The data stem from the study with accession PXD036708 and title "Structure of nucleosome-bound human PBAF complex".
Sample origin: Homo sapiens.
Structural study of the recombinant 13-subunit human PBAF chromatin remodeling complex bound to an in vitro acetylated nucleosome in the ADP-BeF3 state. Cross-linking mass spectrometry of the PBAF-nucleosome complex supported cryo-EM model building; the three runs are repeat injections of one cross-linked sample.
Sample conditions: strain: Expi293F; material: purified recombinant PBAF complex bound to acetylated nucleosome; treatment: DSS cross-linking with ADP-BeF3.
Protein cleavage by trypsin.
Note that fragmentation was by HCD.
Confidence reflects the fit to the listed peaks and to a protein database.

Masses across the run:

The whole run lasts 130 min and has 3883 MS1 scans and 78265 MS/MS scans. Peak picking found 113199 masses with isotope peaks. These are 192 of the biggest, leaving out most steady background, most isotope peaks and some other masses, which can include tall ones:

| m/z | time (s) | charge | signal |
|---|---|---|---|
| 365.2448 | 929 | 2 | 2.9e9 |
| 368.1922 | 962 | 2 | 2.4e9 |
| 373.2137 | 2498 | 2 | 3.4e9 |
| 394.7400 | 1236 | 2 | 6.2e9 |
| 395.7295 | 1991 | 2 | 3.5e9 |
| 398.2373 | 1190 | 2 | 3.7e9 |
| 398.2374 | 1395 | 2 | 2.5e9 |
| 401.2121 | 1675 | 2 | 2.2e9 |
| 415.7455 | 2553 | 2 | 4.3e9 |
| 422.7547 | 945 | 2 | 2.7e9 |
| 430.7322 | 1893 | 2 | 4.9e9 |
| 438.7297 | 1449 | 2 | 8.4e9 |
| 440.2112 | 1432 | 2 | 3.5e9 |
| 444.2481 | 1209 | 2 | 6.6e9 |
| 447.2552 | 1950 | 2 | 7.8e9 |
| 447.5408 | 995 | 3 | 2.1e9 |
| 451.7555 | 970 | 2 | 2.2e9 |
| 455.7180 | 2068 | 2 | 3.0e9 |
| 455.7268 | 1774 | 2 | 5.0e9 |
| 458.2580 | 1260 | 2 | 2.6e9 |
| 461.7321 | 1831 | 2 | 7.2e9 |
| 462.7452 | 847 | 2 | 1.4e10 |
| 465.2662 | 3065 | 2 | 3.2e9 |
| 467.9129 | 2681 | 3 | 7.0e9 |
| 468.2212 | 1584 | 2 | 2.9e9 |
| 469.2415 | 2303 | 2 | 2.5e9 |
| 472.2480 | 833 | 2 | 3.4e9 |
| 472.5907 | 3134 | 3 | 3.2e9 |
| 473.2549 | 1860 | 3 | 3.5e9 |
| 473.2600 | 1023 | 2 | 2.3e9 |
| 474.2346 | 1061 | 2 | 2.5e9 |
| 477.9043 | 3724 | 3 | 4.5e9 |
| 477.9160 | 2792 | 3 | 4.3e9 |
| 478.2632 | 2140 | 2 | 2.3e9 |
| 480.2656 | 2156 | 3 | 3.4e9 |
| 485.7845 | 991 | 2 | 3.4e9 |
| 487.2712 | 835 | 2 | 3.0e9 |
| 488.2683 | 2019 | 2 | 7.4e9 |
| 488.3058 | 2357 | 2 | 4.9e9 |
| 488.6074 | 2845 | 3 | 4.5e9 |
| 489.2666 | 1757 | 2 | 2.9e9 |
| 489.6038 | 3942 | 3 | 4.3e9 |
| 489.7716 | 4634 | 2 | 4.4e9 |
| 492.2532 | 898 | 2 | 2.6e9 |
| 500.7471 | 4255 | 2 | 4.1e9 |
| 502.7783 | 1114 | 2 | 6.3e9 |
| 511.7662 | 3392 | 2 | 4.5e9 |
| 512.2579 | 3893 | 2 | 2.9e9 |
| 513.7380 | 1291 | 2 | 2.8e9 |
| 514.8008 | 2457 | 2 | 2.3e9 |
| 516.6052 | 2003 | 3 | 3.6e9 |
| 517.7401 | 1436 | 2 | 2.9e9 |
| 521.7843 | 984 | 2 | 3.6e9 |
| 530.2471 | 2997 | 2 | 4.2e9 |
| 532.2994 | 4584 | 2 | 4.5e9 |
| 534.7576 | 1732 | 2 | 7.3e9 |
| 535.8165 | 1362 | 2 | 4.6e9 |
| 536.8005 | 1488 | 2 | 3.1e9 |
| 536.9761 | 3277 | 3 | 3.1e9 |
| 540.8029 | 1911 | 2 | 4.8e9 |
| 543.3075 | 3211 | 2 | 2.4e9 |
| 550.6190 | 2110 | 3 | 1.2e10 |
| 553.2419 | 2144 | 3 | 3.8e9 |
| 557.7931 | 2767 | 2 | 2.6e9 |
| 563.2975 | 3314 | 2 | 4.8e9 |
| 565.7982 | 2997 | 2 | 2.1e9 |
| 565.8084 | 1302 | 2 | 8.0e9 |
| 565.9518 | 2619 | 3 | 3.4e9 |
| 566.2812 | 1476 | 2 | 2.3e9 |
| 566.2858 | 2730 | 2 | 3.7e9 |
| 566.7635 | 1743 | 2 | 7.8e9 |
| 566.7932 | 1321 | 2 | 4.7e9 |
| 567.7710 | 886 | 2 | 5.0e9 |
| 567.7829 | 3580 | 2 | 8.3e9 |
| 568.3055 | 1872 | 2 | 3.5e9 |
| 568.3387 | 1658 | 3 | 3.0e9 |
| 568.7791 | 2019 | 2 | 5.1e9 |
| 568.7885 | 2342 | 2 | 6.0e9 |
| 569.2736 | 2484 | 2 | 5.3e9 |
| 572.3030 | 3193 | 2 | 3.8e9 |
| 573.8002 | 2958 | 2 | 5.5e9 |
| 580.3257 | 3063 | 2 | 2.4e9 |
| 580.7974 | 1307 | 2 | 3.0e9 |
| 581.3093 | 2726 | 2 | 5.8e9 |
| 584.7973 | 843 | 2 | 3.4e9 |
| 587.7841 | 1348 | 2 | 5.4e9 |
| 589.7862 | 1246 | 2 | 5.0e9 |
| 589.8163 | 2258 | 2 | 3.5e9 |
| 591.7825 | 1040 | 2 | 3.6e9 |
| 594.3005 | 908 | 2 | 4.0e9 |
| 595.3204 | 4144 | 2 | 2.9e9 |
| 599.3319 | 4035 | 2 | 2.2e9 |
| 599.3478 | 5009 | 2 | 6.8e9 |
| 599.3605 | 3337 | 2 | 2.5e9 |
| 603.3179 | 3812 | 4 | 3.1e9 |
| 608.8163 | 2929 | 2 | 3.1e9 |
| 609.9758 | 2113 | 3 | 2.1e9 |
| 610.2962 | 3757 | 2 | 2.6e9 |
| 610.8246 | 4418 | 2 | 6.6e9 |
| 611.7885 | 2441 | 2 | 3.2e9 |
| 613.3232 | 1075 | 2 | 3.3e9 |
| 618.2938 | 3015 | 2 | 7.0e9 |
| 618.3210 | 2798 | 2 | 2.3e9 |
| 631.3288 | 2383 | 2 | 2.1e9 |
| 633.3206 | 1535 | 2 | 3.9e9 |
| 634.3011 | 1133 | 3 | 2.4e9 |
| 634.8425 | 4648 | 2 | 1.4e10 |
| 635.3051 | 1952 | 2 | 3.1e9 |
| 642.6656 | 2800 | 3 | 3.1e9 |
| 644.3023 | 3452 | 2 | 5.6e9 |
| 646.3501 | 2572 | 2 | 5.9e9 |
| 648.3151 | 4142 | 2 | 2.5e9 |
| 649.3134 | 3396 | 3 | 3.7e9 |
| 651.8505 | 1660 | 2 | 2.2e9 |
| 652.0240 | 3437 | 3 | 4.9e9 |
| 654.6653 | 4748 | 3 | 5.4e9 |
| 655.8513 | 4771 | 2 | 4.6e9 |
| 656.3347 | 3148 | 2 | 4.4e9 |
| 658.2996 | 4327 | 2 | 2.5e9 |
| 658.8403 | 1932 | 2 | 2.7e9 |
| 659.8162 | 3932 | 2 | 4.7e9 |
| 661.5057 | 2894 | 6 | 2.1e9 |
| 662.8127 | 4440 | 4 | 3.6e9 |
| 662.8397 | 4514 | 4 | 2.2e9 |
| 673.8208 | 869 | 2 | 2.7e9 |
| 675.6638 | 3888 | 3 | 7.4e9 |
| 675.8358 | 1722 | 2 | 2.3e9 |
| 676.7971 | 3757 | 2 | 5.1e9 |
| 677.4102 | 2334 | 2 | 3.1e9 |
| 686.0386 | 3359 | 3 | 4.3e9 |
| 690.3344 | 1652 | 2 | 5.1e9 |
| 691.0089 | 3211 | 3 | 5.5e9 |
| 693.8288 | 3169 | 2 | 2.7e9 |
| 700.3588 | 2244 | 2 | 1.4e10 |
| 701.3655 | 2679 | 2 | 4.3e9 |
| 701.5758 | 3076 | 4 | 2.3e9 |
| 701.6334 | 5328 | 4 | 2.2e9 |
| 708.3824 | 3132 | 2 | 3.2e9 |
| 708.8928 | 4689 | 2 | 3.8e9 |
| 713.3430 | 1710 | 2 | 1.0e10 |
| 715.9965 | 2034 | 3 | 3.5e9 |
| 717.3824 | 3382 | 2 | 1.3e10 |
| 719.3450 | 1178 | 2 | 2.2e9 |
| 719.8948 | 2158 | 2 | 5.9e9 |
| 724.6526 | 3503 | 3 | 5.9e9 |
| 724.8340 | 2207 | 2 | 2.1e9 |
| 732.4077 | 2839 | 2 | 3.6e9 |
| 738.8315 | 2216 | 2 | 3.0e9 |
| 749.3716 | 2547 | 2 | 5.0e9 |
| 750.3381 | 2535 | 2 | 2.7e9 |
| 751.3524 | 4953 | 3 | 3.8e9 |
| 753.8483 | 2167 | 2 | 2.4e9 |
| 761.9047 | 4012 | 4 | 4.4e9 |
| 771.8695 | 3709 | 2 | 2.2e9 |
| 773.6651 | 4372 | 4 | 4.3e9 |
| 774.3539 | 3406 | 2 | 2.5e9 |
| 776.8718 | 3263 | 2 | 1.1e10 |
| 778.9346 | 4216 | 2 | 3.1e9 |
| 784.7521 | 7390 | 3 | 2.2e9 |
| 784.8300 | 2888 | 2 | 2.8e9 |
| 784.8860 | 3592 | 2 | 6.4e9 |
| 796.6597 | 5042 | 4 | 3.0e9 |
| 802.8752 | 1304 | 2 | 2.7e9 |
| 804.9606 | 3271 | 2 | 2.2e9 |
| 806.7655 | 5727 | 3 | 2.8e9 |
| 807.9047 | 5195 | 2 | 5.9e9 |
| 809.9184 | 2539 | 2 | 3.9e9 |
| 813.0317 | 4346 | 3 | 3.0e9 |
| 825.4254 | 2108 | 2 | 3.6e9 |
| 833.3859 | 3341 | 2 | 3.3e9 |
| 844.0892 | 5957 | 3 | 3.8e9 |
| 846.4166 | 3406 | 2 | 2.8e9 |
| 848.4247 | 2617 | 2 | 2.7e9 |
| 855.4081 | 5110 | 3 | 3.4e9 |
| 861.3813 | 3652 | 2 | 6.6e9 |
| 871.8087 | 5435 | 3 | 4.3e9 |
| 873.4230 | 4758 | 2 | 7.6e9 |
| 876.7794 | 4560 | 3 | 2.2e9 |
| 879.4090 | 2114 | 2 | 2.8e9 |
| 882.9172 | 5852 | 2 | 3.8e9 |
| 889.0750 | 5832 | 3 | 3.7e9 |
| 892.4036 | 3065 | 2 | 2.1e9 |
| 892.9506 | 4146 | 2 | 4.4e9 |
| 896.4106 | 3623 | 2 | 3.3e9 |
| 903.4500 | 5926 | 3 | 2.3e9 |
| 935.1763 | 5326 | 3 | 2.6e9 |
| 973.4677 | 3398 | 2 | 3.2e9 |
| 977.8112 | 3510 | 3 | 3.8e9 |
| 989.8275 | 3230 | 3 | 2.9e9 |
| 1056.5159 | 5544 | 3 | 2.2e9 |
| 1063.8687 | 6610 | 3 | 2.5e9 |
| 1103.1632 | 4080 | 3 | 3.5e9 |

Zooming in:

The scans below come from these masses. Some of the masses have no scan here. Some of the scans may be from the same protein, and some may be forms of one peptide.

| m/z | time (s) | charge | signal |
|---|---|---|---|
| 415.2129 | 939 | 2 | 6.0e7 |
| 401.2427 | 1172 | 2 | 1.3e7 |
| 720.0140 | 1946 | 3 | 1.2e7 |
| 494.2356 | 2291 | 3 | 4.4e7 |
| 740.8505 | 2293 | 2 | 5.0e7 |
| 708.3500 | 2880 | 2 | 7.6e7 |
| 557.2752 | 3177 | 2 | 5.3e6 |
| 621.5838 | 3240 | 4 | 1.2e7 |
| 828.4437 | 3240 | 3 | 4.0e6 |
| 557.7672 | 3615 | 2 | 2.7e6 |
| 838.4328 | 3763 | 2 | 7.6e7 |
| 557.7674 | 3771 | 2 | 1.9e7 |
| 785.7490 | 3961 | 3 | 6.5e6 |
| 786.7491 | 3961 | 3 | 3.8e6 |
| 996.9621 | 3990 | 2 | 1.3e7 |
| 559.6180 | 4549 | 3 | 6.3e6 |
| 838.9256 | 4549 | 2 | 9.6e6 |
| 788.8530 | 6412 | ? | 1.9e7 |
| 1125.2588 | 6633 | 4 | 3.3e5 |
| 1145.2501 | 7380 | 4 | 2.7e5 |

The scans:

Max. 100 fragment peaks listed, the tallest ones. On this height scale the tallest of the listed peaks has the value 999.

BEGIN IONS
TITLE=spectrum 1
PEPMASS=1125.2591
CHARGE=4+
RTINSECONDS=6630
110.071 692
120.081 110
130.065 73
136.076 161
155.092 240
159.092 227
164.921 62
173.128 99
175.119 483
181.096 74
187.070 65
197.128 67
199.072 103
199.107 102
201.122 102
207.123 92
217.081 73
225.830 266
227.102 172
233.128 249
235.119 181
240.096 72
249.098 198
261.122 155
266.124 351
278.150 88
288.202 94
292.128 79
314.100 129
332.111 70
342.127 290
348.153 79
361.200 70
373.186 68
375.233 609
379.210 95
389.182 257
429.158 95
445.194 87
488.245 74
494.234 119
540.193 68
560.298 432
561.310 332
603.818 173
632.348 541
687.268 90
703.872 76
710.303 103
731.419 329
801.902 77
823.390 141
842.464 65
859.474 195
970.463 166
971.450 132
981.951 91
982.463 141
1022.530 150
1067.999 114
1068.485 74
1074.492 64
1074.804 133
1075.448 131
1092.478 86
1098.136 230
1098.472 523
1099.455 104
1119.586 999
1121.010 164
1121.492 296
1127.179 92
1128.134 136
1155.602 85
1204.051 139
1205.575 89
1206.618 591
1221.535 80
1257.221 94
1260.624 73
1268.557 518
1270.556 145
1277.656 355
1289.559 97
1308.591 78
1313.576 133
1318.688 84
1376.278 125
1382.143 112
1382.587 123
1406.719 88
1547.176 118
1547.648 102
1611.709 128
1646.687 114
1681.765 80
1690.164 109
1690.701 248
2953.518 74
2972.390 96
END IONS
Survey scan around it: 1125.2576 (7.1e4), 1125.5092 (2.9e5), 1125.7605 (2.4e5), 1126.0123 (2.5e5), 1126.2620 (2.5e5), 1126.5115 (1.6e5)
Possible sequences:
1) HQLDTDLFPHLGLDWSEESGEEPEDSEQASPYQVAWSIR: 99%
From: INO80 complex subunit D (INO80D, Q53TQ3)
Interpreted peaks:
- y9, 1119.586
- imm(H), 110.071
- y3, 375.233
- y10, 1206.618
- y5, 632.348
- b29(3+) isotope, 1098.472
- b22(2+), 1268.557
- y1, 175.119
- y9(2+), 560.298
- y11, 1277.656
- b2, 266.124
- y4, 561.310
- y6, 731.419
- internal PED, 342.127
- internal PYQ, 389.182
- internal PY-CO, 233.128
- b29(3+), 1098.136
- imm(W), 159.092
- b2-NH3, 249.098
- y7, 859.474
- internal PH, 235.119
- y10(2+), 603.818
- internal EP, 227.102
- b8, 970.463
- p-NH3(4+), 1121.010
- imm(Y), 136.076
- internal PY, 261.122
- y8, 1022.530
- b7, 823.390
- b21(2+), 1204.051
- b4, 494.234
- b27(2+), 1547.176
- b29(2+), 1646.687
- imm(F), 120.081
- internal DT-H2O, 199.072
- b6, 710.303
- internal EP-CO, 199.107
- internal SI, 201.122
- internal SI-CO, 173.128
- b34(3+), 1289.559
- internal PEDS, 429.158
- b3, 379.210
- y2, 288.202
- internal PH-CO, 207.123
- y17(2+), 981.951
- internal LDTD, 445.194
- internal SPY, 348.153
- internal YQ, 292.128
- b23-NH3(2+), 1308.591
- b14(2+), 801.902
- internal PYQV, 488.245
- internal DT, 217.081
- y11-NH3, 1260.624
- b3-H2O, 361.200
- internal GE, 187.070

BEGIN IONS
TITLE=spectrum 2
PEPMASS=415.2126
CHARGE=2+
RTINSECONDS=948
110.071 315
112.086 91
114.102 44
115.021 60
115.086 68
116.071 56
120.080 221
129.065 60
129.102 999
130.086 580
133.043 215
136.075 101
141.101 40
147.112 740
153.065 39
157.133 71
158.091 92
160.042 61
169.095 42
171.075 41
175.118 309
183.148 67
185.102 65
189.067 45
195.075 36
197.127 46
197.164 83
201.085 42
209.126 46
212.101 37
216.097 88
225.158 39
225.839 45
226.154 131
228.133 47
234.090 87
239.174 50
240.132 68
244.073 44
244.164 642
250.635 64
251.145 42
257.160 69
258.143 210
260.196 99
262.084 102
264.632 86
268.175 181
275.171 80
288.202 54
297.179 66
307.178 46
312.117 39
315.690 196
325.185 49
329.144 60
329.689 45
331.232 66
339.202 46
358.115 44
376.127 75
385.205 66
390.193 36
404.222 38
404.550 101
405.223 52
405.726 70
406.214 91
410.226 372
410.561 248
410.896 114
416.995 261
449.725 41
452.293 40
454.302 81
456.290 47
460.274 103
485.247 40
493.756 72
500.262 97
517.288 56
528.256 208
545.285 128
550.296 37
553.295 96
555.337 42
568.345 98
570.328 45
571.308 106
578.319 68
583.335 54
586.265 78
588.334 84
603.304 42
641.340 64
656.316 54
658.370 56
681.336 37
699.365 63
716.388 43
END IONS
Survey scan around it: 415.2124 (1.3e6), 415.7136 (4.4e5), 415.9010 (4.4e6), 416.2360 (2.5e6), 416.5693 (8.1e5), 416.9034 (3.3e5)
Possible sequences:
1) C(cam)TNPIPK: 85%
2) something unlisted: 15%
From: INO80 complex subunit D (INO80D, Q53TQ3)
Interpreted peaks:
- y1-H2O, 129.102
- y1, 147.112
- y2, 244.164
- y1-NH3, 130.086
- a1, 133.043
- y2-H2O, 226.154
- b2, 262.084
- y5, 568.345
- a2, 234.090
- y4, 454.302
- b5, 586.265
- b3, 376.127
- internal NPI, 325.185
- b3-H2O, 358.115
- b2-H2O, 244.073

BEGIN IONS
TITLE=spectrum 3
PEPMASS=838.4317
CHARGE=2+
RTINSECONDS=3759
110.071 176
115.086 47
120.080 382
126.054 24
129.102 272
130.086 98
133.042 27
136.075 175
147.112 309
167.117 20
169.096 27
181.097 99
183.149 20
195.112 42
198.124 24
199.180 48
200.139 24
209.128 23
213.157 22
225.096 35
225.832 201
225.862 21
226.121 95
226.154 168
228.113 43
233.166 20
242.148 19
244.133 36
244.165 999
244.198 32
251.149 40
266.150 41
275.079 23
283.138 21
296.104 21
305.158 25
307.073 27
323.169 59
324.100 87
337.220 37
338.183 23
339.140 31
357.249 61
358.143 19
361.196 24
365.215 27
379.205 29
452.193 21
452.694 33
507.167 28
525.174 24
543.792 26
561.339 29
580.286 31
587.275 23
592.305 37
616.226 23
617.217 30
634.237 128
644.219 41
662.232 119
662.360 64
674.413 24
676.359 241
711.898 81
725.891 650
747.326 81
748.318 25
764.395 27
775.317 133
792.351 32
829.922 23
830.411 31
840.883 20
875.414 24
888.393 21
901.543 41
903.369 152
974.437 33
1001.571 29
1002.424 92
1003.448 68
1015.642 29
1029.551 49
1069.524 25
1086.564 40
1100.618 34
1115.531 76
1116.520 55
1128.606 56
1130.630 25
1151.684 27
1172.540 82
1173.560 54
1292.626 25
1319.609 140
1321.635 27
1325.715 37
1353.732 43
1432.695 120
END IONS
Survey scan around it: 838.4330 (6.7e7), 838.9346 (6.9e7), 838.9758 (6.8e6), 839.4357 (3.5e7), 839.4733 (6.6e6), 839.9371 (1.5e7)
Possible sequences:
1) YC(cam)NSHLQVLGFIPK: 99%
From: INO80 complex subunit D (INO80D, Q53TQ3)
Interpreted peaks:
- y2, 244.165
- imm(F), 120.080
- y1, 147.112
- y1-H2O, 129.102
- imm(H), 110.071
- imm(Y), 136.075
- y2-H2O, 226.154
- b7, 903.369
- b11, 1319.609
- b6, 775.317
- a5, 634.237
- b12, 1432.695
- b5, 662.232
- y1-NH3, 130.086
- b2, 324.100
- b10, 1172.540
- a6, 747.326
- b9, 1115.531
- y3, 357.249
- b5-H2O, 644.219
- y8, 901.543
- internal HL, 251.149
- internal SH, 225.096
- internal NSH, 339.140
- internal HLQ, 379.205
- y5, 561.339
- b4-H2O, 507.167
- y10, 1151.684
- imm(C(cam)), 133.042
- y6, 674.413
- b4, 525.174
- internal SHL, 338.183
- p-NH3(2+), 829.922
- internal C(cam)N, 275.079
- internal VL, 213.157
- a2, 296.104
- b7(2+), 452.193
- internal LQ, 242.148

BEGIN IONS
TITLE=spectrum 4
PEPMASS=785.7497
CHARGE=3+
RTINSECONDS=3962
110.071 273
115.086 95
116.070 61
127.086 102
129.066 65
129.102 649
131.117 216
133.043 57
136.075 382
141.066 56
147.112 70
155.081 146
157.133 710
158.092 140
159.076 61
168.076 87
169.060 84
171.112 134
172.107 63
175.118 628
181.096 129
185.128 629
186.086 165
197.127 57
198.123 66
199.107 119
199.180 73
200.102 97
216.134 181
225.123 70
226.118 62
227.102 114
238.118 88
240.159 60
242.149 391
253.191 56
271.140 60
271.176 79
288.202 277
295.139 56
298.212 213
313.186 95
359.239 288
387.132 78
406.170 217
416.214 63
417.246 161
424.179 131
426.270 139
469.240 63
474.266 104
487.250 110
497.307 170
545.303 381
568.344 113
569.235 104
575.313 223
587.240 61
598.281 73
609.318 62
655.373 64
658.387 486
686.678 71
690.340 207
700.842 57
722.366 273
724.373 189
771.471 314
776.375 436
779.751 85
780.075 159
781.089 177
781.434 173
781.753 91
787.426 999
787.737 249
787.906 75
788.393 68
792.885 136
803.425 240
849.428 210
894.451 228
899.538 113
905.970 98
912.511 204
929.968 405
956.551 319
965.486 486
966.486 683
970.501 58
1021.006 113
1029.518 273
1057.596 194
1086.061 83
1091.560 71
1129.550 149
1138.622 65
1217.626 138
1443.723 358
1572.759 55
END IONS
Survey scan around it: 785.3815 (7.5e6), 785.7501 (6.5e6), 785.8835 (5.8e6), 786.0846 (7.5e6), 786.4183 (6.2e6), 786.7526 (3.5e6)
Possible sequences:
1) ALLQAASKEPEC(cam)TGQLIQELR: 90%
From: INO80 complex subunit D (INO80D, Q53TQ3)
Interpreted peaks:
- a2, 157.133
- b2, 185.128
- y1, 175.118
- y17(2+), 965.486
- y5, 658.387
- y16(2+), 929.968
- internal LQ, 242.149
- y4, 545.303
- y12, 1443.723
- y8, 956.551
- y6, 771.471
- y2, 288.202
- y12(2+), 722.366
- y18(2+), 1029.518
- y15(2+), 894.451
- b3, 298.212
- b16(2+), 849.428
- b9, 912.511
- y9, 1057.596
- y19(3+), 724.373
- internal SK, 216.134
- b5, 497.307
- internal GQ, 186.086
- y3, 417.246
- p-NH3(3+), 780.075
- y1-NH3, 158.092
- b4, 426.270
- y10, 1217.626
- b15(2+), 792.885
- internal EP-CO, 199.107
- internal EP, 227.102
- b6, 568.344
- y18-NH3(2+), 1021.006
- b17(2+), 905.970
- internal QA, 200.102
- internal LQA, 313.186
- p-H2O(3+), 779.751
- y19(2+), 1086.061
- y2-NH3, 271.176
- internal PEC(cam), 387.132
- y18(3+), 686.678
- internal SK-H2O, 198.123
- b7, 655.373
- internal ASKE, 416.214
- internal QA-CO, 172.107
- y10(2+), 609.318
- internal AS, 159.076
- internal QAA, 271.140
- imm(C(cam)), 133.043
- internal AS-H2O, 141.066
- y13, 1572.759

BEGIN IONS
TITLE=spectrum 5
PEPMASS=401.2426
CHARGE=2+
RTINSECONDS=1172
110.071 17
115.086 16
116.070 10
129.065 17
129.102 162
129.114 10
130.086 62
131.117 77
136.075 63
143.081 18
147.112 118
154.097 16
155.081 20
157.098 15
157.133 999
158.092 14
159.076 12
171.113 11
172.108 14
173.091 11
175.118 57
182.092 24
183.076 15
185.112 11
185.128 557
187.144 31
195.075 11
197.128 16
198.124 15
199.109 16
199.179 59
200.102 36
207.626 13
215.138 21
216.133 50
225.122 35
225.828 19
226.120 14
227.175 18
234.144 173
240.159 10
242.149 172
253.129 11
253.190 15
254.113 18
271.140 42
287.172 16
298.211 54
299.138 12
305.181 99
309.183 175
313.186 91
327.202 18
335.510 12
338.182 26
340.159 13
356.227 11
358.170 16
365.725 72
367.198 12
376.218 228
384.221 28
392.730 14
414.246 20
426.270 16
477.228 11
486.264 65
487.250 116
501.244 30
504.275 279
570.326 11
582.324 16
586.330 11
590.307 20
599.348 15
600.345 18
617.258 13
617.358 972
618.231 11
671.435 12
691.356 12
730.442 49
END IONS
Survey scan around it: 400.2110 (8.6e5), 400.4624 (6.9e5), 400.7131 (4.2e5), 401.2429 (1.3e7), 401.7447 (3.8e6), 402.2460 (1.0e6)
Against scan 4, this peptide measures about 1553.76 Da lighter. The peaks in common include scan 4's b2, b3 and b4. Shifted by that mass, divided by the ion's charge: that scan's y19(2+) to 309.183 (y6(2+) here).
Possible sequences:
1) ALLQAASK: 99%
From: INO80 complex subunit D (INO80D, Q53TQ3)
Interpreted peaks:
- a2, 157.133
- y6, 617.358
- b2, 185.128
- y5, 504.275
- y4, 376.218
- y6(2+), 309.183
- y2, 234.144
- internal LQ, 242.149
- y1-H2O, 129.102
- y1, 147.112
- y5-NH3, 487.250
- y3, 305.181
- internal LQA, 313.186
- y7(2+), 365.725
- y5-H2O, 486.264
- y1-NH3, 130.086
- internal LL-CO, 199.179
- b3, 298.211
- y2-H2O, 216.133
- y7, 730.442
- internal QAA, 271.140
- internal QA, 200.102
- internal LQAA, 384.221
- internal AA, 143.081
- internal LL, 227.175
- internal AA-CO, 115.086
- y3-H2O, 287.172
- internal QAAS, 358.170
- b4, 426.270
- y6-H2O, 599.348
- p-NH3(2+), 392.730
- internal QA-CO, 172.108
- internal AS, 159.076

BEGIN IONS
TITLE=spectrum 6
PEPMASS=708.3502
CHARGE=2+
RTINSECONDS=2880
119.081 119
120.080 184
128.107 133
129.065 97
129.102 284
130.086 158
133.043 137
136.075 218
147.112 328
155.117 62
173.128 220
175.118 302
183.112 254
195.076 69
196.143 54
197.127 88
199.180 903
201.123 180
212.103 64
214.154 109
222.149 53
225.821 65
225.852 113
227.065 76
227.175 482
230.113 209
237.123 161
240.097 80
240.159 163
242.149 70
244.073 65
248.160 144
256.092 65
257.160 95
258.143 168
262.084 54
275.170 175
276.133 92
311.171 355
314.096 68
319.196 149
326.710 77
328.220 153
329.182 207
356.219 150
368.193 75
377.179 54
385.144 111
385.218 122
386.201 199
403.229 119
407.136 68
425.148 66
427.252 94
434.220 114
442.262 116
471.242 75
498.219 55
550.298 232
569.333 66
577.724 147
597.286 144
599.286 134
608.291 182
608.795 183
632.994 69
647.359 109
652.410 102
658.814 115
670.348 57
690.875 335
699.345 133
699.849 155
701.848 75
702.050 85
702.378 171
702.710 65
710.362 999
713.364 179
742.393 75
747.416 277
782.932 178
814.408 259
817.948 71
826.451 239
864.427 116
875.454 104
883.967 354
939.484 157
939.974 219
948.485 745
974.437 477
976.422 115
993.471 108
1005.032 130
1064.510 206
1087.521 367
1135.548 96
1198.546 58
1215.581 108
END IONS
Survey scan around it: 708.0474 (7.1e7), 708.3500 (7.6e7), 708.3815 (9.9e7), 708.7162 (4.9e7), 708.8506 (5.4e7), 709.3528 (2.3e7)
Possible sequences:
1) VTQLC(cam)TYFQQK: 99%
From: INO80 complex subunit D (INO80D, Q53TQ3)
Interpreted peaks:
- y7, 974.437
- y8, 1087.521
- b3-H2O, 311.171
- y1, 147.112
- y1-H2O, 129.102
- y6, 814.408
- b2-H2O, 183.112
- y4, 550.298
- a2, 173.128
- imm(Y), 136.075
- b3, 329.182
- y3-NH3, 386.201
- imm(F), 120.080
- y9(2+) isotope, 608.795
- y9(2+), 608.291
- b2, 201.123
- y5, 713.364
- y2, 275.170
- y2-NH3, 258.143
- y1-NH3, 130.086
- p-H2O(2+) isotope, 699.849
- imm(C(cam)), 133.043
- y9-H2O(2+), 599.286
- p-H2O(2+), 699.345
- y3-H2O, 385.218
- y3, 403.229
- b4, 442.262
- y10(2+), 658.814
- y9, 1215.581
- y2-H2O, 257.160
- internal C(cam)TY-H2O, 407.136
- internal C(cam)TY, 425.148
- y9-NH3, 1198.546

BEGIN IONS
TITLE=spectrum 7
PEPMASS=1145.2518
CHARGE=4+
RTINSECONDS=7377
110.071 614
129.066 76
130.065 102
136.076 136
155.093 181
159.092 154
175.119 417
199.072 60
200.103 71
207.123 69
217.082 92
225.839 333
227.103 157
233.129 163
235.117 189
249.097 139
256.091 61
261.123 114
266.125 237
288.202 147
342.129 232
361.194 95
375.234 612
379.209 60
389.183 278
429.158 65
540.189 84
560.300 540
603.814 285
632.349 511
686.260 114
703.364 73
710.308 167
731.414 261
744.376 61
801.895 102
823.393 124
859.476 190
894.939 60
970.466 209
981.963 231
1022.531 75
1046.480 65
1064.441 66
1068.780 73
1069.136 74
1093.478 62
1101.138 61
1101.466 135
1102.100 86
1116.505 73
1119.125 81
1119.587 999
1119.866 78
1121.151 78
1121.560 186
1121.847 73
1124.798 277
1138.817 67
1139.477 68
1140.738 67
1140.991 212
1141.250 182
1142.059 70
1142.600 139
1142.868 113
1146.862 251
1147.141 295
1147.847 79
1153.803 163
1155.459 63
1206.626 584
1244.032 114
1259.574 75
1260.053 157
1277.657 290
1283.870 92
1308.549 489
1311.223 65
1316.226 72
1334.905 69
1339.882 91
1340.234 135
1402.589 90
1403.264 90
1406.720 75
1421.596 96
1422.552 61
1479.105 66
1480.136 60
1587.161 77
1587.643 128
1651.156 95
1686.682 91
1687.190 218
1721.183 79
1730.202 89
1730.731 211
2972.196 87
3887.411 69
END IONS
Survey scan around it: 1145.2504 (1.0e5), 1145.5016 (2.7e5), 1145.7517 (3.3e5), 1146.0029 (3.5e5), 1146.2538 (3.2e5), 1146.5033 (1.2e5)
Against scan 1, this peptide measures about 79.97 Da heavier. Recurring here: scan 1's y7, y8, y9, y9(2+), y10, y10(2+), y11 and y17(2+). Shifted by that mass, divided by the ion's charge: scan 1's b21(2+) to 1244.032, b22(2+) to 1308.549, b27(2+) to 1587.161, b29(2+) to 1686.682, b29(3+) to 1124.798.
Possible sequences:
1) HQLDTDLFPHLGLDWS(ph)EESGEEPEDSEQASPYQVAWSIR: 50%
2) HQLDTDLFPHLGLDWSEES(ph)GEEPEDSEQASPYQVAWSIR: 45%
Too few site-determining ions to place the modification firmly.
From: INO80 complex subunit D (INO80D, Q53TQ3)
Interpreted peaks for the first candidate:
- y9, 1119.587
- imm(H), 110.071
- y3, 375.234
- y10, 1206.626
- y9(2+), 560.300
- y5, 632.349
- b22(2+), 1308.549
- y1, 175.119
- y11, 1277.657
- y10(2+), 603.814
- internal PYQ, 389.183
- b29(3+), 1124.798
- y6, 731.414
- b2, 266.125
- internal PED, 342.129
- y17(2+), 981.963
- b29(2+) isotope, 1687.190
- p-NH3(4+), 1140.991
- b8, 970.466
- y7, 859.476
- internal PH, 235.117
- p-NH3(4+) isotope, 1141.250
- b6, 710.308
- internal PY-CO, 233.129
- b30(3+), 1153.803
- internal EP, 227.103
- imm(W), 159.092
- y2, 288.202
- b2-NH3, 249.097
- imm(Y), 136.076
- b7, 823.393
- internal PY, 261.123
- internal PEDSEQ, 686.260
- b21(2+), 1244.032
- b14(2+), 801.895
- b24(2+), 1421.596
- b3-H2O, 361.194
- b28(2+), 1651.156
- internal DT, 217.082
- b35(3+), 1339.882
- b29(2+), 1686.682
- b30(2+), 1730.202
- b30-H2O(2+), 1721.183
- b27(2+), 1587.161
- b22-H3PO4(2+), 1259.574
- y8, 1022.531
- y12(2+), 703.364
- b34(3+), 1316.226
- internal QA, 200.103
- internal PH-CO, 207.123
- p-H2O(4+), 1140.738
- b25(2+), 1479.105
- internal PEDS, 429.158
- y18(2+), 1046.480
- b13(2+), 744.376
- b3, 379.209
- b15(2+), 894.939
- internal DT-H2O, 199.072

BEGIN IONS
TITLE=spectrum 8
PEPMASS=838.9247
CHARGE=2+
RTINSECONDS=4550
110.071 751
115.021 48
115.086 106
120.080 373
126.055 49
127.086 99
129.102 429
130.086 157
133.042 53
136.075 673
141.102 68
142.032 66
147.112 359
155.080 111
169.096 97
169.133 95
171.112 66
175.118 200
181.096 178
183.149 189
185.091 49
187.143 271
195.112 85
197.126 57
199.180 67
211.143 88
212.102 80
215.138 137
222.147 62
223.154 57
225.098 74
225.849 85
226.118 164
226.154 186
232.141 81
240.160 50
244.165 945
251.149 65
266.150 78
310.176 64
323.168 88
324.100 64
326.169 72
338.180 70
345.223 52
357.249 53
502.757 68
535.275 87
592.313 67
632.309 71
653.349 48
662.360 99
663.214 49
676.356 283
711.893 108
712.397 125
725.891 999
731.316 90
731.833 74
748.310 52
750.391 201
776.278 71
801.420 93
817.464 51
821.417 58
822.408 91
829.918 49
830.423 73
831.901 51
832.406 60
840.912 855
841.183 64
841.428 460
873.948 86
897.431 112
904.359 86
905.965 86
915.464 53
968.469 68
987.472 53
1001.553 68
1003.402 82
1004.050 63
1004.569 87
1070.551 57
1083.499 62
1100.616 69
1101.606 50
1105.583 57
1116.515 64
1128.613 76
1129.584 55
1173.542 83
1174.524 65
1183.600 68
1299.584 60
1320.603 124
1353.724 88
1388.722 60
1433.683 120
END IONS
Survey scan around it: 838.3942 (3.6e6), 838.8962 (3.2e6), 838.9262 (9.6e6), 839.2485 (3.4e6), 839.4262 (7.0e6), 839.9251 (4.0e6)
Relative to scan 3, the neutral mass is about 0.99 Da heavier. Recurring here: that scan's b2, y1, y2 and y3. Moved by the same mass: scan 3's b5 to 663.214, b7 to 904.359, b9 to 1116.515, b10 to 1173.542, b11 to 1320.603.
Possible sequences:
1) YC(cam)N(deam)SHLQVLGFIPK: 95%
From: INO80 complex subunit D (INO80D, Q53TQ3)
Interpreted peaks:
- y2, 244.165
- imm(H), 110.071
- imm(Y), 136.075
- y1-H2O, 129.102
- imm(F), 120.080
- y1, 147.112
- y2-H2O, 226.154
- y1-NH3, 130.086
- b11, 1320.603
- b12, 1433.683
- b7, 904.359
- b10, 1173.542
- p-H2O(2+) isotope, 830.423
- internal SHL, 338.180
- b9, 1116.515
- b2, 324.100
- y3, 357.249
- imm(C(cam)), 133.042
- p-H2O(2+), 829.918
- b5, 663.214

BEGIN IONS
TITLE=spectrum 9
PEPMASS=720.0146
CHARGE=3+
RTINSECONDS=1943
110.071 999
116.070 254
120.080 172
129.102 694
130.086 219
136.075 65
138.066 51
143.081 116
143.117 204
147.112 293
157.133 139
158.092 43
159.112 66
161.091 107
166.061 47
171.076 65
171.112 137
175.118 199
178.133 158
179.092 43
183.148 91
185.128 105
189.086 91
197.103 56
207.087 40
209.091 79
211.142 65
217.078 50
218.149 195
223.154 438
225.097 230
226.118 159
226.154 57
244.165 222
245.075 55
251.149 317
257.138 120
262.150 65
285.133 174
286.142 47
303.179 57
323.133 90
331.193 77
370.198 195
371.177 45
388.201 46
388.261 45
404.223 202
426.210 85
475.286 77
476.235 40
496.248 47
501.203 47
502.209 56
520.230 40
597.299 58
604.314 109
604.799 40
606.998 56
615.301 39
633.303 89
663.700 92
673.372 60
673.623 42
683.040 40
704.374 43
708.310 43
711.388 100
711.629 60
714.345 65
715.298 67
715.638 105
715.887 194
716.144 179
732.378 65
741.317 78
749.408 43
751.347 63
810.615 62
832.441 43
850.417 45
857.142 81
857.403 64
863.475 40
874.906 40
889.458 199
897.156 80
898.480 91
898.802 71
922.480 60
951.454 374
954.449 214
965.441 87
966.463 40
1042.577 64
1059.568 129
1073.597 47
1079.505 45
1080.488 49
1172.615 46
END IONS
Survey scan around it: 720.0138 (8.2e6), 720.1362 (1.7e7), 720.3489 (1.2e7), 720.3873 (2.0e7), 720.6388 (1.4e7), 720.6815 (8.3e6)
Possible sequences:
1) HIHFSEVDNKPLC(cam)SYSPK: 99%
From: INO80 complex subunit D (INO80D, Q53TQ3)
Interpreted peaks:
- imm(H), 110.071
- y1-H2O, 129.102
- a2, 223.154
- y8, 951.454
- b2, 251.149
- y1, 147.112
- y2, 244.165
- y1-NH3, 130.086
- y16(2+), 954.449
- b3-H2O, 370.198
- imm(F), 120.080
- b8, 965.441
- y6, 741.317
- y3, 331.193
- p-NH3(3+), 714.345
- imm(Y), 136.075
- b6, 751.347
- y10(2+), 597.299
- y2-H2O, 226.154
- internal HFSE, 501.203
- b7, 850.417
- y8(2+), 476.235

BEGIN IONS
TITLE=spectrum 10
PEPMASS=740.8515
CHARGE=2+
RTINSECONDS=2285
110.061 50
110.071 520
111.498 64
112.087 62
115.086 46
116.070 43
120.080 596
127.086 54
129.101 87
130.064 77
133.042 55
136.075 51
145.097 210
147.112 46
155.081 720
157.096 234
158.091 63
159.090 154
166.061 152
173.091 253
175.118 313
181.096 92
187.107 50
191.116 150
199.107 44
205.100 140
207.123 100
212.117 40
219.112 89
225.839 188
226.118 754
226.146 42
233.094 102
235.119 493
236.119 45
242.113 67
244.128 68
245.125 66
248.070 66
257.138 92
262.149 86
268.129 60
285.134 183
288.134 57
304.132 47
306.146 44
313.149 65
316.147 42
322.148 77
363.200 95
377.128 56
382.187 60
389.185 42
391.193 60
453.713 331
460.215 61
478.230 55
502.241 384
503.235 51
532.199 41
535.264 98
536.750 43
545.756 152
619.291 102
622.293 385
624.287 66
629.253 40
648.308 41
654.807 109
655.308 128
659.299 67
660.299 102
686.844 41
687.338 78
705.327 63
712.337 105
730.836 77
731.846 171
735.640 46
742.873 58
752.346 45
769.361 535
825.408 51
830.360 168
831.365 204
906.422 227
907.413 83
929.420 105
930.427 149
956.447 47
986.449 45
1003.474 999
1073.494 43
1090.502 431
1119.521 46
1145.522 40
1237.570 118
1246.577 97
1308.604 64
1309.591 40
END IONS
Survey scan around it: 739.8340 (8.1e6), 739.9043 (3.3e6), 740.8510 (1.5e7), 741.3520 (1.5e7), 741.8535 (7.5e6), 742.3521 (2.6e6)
Possible sequences:
1) ATAFSPHFSC(cam)ISR: 99%
From: INO80 complex subunit D (INO80D, Q53TQ3)
Interpreted peaks:
- y8, 1003.474
- b3-H2O, 226.118
- b2-H2O, 155.081
- imm(F), 120.080
- y6, 769.361
- imm(H), 110.071
- internal PH, 235.119
- y9, 1090.502
- y5, 622.293
- y8(2+), 502.241
- y7(2+), 453.713
- y1, 175.118
- b2, 173.091
- y7, 906.422
- a2, 145.097
- internal HF, 285.134
- p-H2O(2+), 731.846
- y9(2+), 545.756
- internal AF-CO, 191.116
- y11(2+) isotope, 655.308
- y10, 1237.570
- y11(2+), 654.807
- b7, 712.337
- y10(2+), 619.291
- internal PH-CO, 207.123
- y4, 535.264
- a4, 363.200
- internal HF-CO, 257.138
- internal AF, 219.112
- y2, 262.149
- internal SPH, 322.148
- b3, 244.128
- y2-NH3, 245.125
- internal SC(cam), 248.070
- y11, 1308.604
- y1-NH3, 158.091
- y12(2+), 705.327
- imm(R-NH3), 112.087
- b5-H2O, 460.215
- internal PHF, 382.187
- b4, 391.193
- internal AFS-H2O, 288.134
- imm(C(cam)), 133.042
- b5, 478.230
- y8-NH3, 986.449
- y6-NH3, 752.346
- internal AFS, 306.146
- y9-H2O(2+), 536.750

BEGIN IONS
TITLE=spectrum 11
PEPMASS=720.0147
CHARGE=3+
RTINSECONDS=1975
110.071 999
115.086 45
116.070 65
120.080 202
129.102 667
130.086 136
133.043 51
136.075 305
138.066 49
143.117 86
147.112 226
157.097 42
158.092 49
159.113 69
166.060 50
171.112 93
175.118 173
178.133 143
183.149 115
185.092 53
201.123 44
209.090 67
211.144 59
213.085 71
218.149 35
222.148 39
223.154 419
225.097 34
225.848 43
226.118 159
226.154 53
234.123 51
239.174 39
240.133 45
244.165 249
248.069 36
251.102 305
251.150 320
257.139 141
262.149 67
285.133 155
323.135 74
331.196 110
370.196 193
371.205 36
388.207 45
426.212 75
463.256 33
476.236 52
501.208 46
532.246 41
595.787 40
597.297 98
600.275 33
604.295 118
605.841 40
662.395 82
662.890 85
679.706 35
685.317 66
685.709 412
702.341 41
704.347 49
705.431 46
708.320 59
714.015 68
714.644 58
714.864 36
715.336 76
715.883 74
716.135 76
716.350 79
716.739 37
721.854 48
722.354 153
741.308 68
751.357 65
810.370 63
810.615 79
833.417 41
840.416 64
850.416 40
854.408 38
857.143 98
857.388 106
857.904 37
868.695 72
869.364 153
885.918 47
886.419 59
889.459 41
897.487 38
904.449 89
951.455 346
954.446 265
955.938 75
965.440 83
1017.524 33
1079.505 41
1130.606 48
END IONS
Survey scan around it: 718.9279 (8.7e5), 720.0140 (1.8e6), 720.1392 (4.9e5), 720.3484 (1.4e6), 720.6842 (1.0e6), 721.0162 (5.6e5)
Same precursor as scan 9. The peaks in common include scan 9's b8, y1, y2, y3, y8, y8(2+), y10(2+) and y16(2+).
Possible sequences:
1) HIHFSEVDNKPLC(cam)SYSPK: 99%
From: INO80 complex subunit D (INO80D, Q53TQ3)
Interpreted peaks:
- imm(H), 110.071
- y1-H2O, 129.102
- a2, 223.154
- y8, 951.455
- b2, 251.150
- imm(Y), 136.075
- internal SY, 251.102
- y16(2+), 954.446
- y2, 244.165
- y1, 147.112
- imm(F), 120.080
- b3-H2O, 370.196
- internal HF, 285.133
- internal HF-CO, 257.139
- y1-NH3, 130.086
- b10(2+), 604.295
- internal PL-CO, 183.149
- y3, 331.196
- y10(2+), 597.297
- b8, 965.440
- p-H2O(3+), 714.015
- b6, 751.357
- y15(2+) isotope, 886.419
- internal PL, 211.144
- y2-H2O, 226.154
- internal SP, 185.092
- y8(2+), 476.236
- imm(C(cam)), 133.043
- y12(2+), 704.347
- y15(2+), 885.918
- internal HFSE, 501.208
- b3, 388.207
- y3-H2O(2+), 157.097
- b10-NH3(2+), 595.787
- b7, 850.416
- y7, 854.408
- internal C(cam)S, 248.069

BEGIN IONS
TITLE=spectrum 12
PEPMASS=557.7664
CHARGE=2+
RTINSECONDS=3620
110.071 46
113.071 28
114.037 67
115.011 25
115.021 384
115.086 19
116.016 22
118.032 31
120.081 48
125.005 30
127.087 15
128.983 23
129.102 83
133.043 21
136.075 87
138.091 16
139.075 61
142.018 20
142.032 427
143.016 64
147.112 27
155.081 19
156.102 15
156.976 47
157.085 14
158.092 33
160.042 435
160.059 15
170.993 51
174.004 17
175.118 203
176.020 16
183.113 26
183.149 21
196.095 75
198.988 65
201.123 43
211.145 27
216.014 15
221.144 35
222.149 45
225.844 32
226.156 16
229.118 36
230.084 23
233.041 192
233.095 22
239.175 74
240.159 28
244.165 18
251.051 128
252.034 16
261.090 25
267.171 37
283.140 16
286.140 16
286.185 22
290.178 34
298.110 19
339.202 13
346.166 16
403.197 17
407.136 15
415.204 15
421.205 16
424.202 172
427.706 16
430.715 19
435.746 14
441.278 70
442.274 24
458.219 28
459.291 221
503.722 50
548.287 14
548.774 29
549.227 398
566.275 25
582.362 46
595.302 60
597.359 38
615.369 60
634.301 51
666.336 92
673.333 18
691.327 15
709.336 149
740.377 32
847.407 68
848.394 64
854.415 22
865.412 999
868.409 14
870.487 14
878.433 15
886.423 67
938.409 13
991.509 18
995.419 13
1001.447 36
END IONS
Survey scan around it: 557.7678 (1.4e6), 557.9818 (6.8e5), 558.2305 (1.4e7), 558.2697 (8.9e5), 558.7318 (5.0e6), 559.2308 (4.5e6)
Possible sequences:
1) LN(deam)GYAFC(cam)IR: 75%
2) something unlisted: 25%
From: INO80 complex subunit D (INO80D, Q53TQ3), if the peptide is right
Interpreted peaks:
- y1, 175.118
- y5, 666.336
- imm(Y), 136.075
- y7, 886.423
- y4, 595.302
- imm(F), 120.081
- a2, 201.123
- y8, 1001.447
- b2, 229.118
- y1-NH3, 158.092
- imm(C(cam)), 133.043
- b3, 286.140
- y6(2+), 415.204

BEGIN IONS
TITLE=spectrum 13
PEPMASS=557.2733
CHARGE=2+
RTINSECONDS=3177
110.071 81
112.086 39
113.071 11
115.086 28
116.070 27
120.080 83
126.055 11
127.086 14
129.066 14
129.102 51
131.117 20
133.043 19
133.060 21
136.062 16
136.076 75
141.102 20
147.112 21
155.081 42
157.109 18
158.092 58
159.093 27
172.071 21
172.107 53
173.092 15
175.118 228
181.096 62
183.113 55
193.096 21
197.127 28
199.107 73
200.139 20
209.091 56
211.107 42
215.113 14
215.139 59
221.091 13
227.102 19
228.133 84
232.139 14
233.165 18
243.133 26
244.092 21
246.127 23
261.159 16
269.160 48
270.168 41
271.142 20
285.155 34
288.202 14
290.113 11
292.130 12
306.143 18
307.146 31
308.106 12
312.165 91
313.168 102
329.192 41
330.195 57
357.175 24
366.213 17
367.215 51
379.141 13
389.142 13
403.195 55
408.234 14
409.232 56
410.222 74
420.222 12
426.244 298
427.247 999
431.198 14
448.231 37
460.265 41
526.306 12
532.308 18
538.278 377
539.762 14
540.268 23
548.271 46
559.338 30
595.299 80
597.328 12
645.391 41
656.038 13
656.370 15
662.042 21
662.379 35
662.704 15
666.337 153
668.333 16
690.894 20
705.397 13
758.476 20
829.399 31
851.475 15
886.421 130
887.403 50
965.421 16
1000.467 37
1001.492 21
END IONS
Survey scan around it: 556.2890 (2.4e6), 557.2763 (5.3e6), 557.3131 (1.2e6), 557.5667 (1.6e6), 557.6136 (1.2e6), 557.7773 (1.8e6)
Possible sequences:
1) LNGYAFC(cam)IR: 90%
From: INO80 complex subunit D (INO80D, Q53TQ3)
Interpreted peaks:
- y1, 175.118
- y7, 886.421
- b2, 228.133
- imm(F), 120.080
- y4, 595.299
- imm(Y), 136.076
- y1-NH3, 158.092
- p-H2O(2+), 548.271
- b2-NH3, 211.107
- imm(R-NH3), 112.086
- y3, 448.231
- y8, 1000.467
- b3, 285.155
- y6, 829.399
- a2, 200.139
- imm(C(cam)), 133.043
- y1-H2O, 157.109
- y2, 288.202
- internal AFC(cam), 379.141
- internal GYA, 292.130
Likely co-fragmented peptide: INEILSNALK (2+, m/z 557.82): y1 147.112, b3 357.175, y5 532.308, y6 645.391, y7 758.476

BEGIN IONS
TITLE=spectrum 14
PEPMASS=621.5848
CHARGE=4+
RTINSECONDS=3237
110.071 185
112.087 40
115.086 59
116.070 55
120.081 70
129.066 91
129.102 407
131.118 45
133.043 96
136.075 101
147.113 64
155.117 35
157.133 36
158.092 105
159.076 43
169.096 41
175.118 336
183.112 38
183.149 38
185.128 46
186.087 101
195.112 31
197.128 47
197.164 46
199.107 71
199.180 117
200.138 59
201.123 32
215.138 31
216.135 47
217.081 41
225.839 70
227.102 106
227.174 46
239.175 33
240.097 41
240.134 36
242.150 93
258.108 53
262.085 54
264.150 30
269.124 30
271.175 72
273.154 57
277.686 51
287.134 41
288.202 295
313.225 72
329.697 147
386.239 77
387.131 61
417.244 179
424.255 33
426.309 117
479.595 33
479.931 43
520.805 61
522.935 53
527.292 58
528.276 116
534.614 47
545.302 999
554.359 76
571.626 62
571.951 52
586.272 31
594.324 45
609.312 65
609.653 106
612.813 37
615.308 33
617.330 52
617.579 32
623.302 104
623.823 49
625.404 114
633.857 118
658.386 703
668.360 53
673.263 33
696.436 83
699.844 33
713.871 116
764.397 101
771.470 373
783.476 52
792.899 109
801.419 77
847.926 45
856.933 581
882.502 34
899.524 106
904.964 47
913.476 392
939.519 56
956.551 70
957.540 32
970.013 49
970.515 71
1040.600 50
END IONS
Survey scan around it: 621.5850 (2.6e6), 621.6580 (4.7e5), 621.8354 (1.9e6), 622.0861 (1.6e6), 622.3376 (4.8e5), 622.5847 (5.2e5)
Relative to scan 4, the neutral mass is about 128.08 Da heavier. Recurring here: that scan's y1, y2, y3, y4, y5, y6, y8 and y10(2+). Shifted by that mass, divided by the ion's charge: that scan's b4 to 554.359 (b5 here), b5 to 625.404 (b6 here), b6 to 696.436 (b7 here), b9 to 1040.600 (b10 here), b15(2+) to 856.933 (b16(2+) here).
Possible sequences:
1) KALLQAASKEPEC(cam)TGQLIQELR: 99%
From: INO80 complex subunit D (INO80D, Q53TQ3)
Interpreted peaks:
- y4, 545.302
- y5, 658.386
- b16(2+), 856.933
- b17(2+), 913.476
- y6, 771.470
- y1, 175.118
- y2, 288.202
- y3, 417.244
- y5(2+), 329.697
- b12(2+), 633.857
- internal LL-CO, 199.180
- b4, 426.309
- y4-NH3, 528.276
- b13(2+), 713.871
- b6, 625.404
- b15(2+), 792.899
- y7, 899.524
- internal EP, 227.102
- y1-NH3, 158.092
- internal GQ, 186.087
- b14(2+), 764.397
- imm(C(cam)), 133.043
- internal LQ, 242.150
- b7, 696.436
- y6(2+), 386.239
- b5, 554.359
- y2-NH3, 271.175
- b3, 313.225
- b18(2+) isotope, 970.515
- internal EP-CO, 199.107
- y8, 956.551
- y10(2+), 609.312
- b16(3+), 571.626
- internal PEC(cam), 387.131
- b10(2+), 520.805
- b2, 200.138
- y4-H2O, 527.292
- y4(2+), 273.154
- y8-NH3, 939.519
- internal C(cam)T, 262.085
- internal QE, 258.108
- p-NH3(4+), 617.330
- b8, 783.476
- b5(2+), 277.686
- b10, 1040.600
- b18(2+), 970.013
- internal SK, 216.135
- b17-NH3(2+), 904.964
- internal LL, 227.174
- internal AL, 185.128
- b16-H2O(2+), 847.926
- internal AS, 159.076
- internal QE-H2O, 240.097
- internal TGQ, 287.134
- imm(R-NH3), 112.087
- b2-NH3, 183.112
- internal AL-CO, 157.133
- y7-NH3, 882.502
- internal PEC(cam)TGQ, 673.263
- p-NH3(4+) isotope, 617.579
- y4-H2O(2+), 264.150
- internal TGQ-H2O, 269.124

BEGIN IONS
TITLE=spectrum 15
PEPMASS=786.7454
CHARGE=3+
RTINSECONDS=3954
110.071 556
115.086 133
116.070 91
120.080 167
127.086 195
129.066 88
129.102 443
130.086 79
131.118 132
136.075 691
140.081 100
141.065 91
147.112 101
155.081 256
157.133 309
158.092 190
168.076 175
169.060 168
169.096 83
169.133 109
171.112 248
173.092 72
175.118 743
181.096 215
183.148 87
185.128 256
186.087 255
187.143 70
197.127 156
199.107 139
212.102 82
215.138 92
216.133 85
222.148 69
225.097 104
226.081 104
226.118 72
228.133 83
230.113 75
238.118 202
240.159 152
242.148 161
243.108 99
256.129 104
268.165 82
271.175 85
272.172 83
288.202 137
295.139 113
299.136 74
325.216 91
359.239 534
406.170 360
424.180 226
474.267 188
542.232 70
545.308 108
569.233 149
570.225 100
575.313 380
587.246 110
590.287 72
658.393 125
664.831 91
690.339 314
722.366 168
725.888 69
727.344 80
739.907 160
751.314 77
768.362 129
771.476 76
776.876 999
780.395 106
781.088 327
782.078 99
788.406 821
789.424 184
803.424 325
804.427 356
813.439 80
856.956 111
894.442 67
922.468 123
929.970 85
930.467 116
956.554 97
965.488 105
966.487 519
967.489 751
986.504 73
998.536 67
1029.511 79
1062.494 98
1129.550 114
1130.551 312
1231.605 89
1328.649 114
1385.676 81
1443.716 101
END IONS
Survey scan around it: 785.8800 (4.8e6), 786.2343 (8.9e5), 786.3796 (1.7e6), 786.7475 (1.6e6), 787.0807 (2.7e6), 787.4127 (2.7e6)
Possible sequences:
1) ALLQAASKEPEC(cam)TGQLIQELR as its M+3 isotope: 95%
From: INO80 complex subunit D (INO80D, Q53TQ3)
Interpreted peaks:
- y1, 175.118
- a2, 157.133
- b2, 185.128
- y1-NH3, 158.092
- y12(2+), 722.366
- y2, 288.202
- y5, 658.393
- y16(2+) isotope, 930.467
- y11-H2O, 1328.649
- y4, 545.308
- y17(2+), 965.488
- y12, 1443.716
- y8, 956.554
- y11-H2O(2+), 664.831
- y16(2+), 929.970
- y2-NH3, 271.175
- y18(2+), 1029.511
- y6, 771.476
- y15(2+), 894.442

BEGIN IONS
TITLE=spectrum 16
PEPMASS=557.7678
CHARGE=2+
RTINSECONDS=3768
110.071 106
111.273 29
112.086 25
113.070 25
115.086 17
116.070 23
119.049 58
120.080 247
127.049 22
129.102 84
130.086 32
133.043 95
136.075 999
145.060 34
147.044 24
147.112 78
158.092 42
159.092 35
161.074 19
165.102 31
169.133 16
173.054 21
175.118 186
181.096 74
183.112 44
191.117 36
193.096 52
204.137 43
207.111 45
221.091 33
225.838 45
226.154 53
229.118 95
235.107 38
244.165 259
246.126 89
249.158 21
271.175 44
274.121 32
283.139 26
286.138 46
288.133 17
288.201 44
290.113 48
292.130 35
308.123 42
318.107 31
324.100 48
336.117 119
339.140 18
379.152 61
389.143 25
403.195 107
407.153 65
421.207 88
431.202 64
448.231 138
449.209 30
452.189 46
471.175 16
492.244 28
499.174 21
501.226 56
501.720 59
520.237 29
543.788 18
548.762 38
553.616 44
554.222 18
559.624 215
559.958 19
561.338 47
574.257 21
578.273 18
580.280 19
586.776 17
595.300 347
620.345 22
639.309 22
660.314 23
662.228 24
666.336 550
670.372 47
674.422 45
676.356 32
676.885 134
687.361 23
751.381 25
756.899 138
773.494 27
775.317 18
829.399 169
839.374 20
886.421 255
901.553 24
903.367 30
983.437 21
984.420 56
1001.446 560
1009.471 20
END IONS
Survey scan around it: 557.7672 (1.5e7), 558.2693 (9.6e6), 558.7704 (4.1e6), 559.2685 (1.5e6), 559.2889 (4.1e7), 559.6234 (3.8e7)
Compared with scan 13, this peptide measures about 0.99 Da heavier. The peaks in common include scan 13's y1, y2, y3, y4, y6 and y7. Shifted by that mass: that scan's b2 to 229.118, b3 to 286.138, y8 to 1001.446.
Possible sequences:
1) LN(deam)GYAFC(cam)IR: 99%
From: INO80 complex subunit D (INO80D, Q53TQ3)
Interpreted peaks:
- imm(Y), 136.075
- y8, 1001.446
- y5, 666.336
- y4, 595.300
- y7, 886.421
- imm(F), 120.080
- y1, 175.118
- y6, 829.399
- y3, 448.231
- internal N(deam)GY, 336.117
- imm(C(cam)), 133.043
- b2, 229.118
- internal C(cam)I-CO, 246.126
- internal N(deam)GYA, 407.153
- y3-NH3, 431.202
- y8(2+), 501.226
- y8-NH3, 984.420
- internal GY-CO, 193.096
- b3, 286.138
- internal YA-CO, 207.111
- y2-NH3, 271.175
- y2, 288.201
- y1-NH3, 158.092
- p-H2O(2+), 548.762
- internal YA, 235.107
- internal GYA, 292.130
- internal N(deam)G-CO, 145.060
- internal GY, 221.091
- internal C(cam)I, 274.121
- b5, 520.237
- a5, 492.244
- imm(R-NH3), 112.086
- internal N(deam)G, 173.054
- y4-NH3, 578.273

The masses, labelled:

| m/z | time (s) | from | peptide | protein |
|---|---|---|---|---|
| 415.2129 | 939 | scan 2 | C(cam)TNPIPK | INO80D |
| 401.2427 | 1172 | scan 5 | ALLQAASK | INO80D |
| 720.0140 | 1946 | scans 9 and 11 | HIHFSEVDNKPLC(cam)SYSPK | INO80D |
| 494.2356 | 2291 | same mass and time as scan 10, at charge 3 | ATAFSPHFSC(cam)ISR | INO80D |
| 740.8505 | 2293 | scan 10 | ATAFSPHFSC(cam)ISR | INO80D |
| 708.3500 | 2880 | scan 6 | VTQLC(cam)TYFQQK | INO80D |
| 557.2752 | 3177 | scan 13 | LNGYAFC(cam)IR | INO80D |
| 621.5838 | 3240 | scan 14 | KALLQAASKEPEC(cam)TGQLIQELR | INO80D |
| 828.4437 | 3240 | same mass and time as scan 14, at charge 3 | KALLQAASKEPEC(cam)TGQLIQELR | INO80D |
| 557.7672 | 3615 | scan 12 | LN(deam)GYAFC(cam)IR (uncertain) | INO80D, if the peptide is right |
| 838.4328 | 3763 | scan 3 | YC(cam)NSHLQVLGFIPK | INO80D |
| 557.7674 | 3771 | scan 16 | LN(deam)GYAFC(cam)IR | INO80D |
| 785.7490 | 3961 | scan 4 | ALLQAASKEPEC(cam)TGQLIQELR | INO80D |
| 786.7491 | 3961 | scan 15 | ALLQAASKEPEC(cam)TGQLIQELR as its M+3 isotope | INO80D |
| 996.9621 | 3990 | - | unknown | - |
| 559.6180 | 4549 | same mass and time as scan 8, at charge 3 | YC(cam)N(deam)SHLQVLGFIPK | INO80D |
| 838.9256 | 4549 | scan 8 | YC(cam)N(deam)SHLQVLGFIPK | INO80D |
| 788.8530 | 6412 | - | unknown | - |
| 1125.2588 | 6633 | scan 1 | HQLDTDLFPHLGLDWSEESGEEPEDSEQASPYQVAWSIR | INO80D |
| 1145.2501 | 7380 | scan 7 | HQLDTDLFPHLGLDWS(ph)EESGEEPEDSEQASPYQVAWSIR (site uncertain) | INO80D |

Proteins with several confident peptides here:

- Scans 1, 2, 3, 4, 5, 6, 7, 8, 9, 10, 11, 13, 14, 15 and 16: 10 peptides of INO80 complex subunit D (INO80D, Q53TQ3). These scans cover residues 6-23, 30-38, 62-68, 74-87, 287-299, 311-349, 371-381 and 404-425 of its 1027 residues. Scan 12 may belong here too.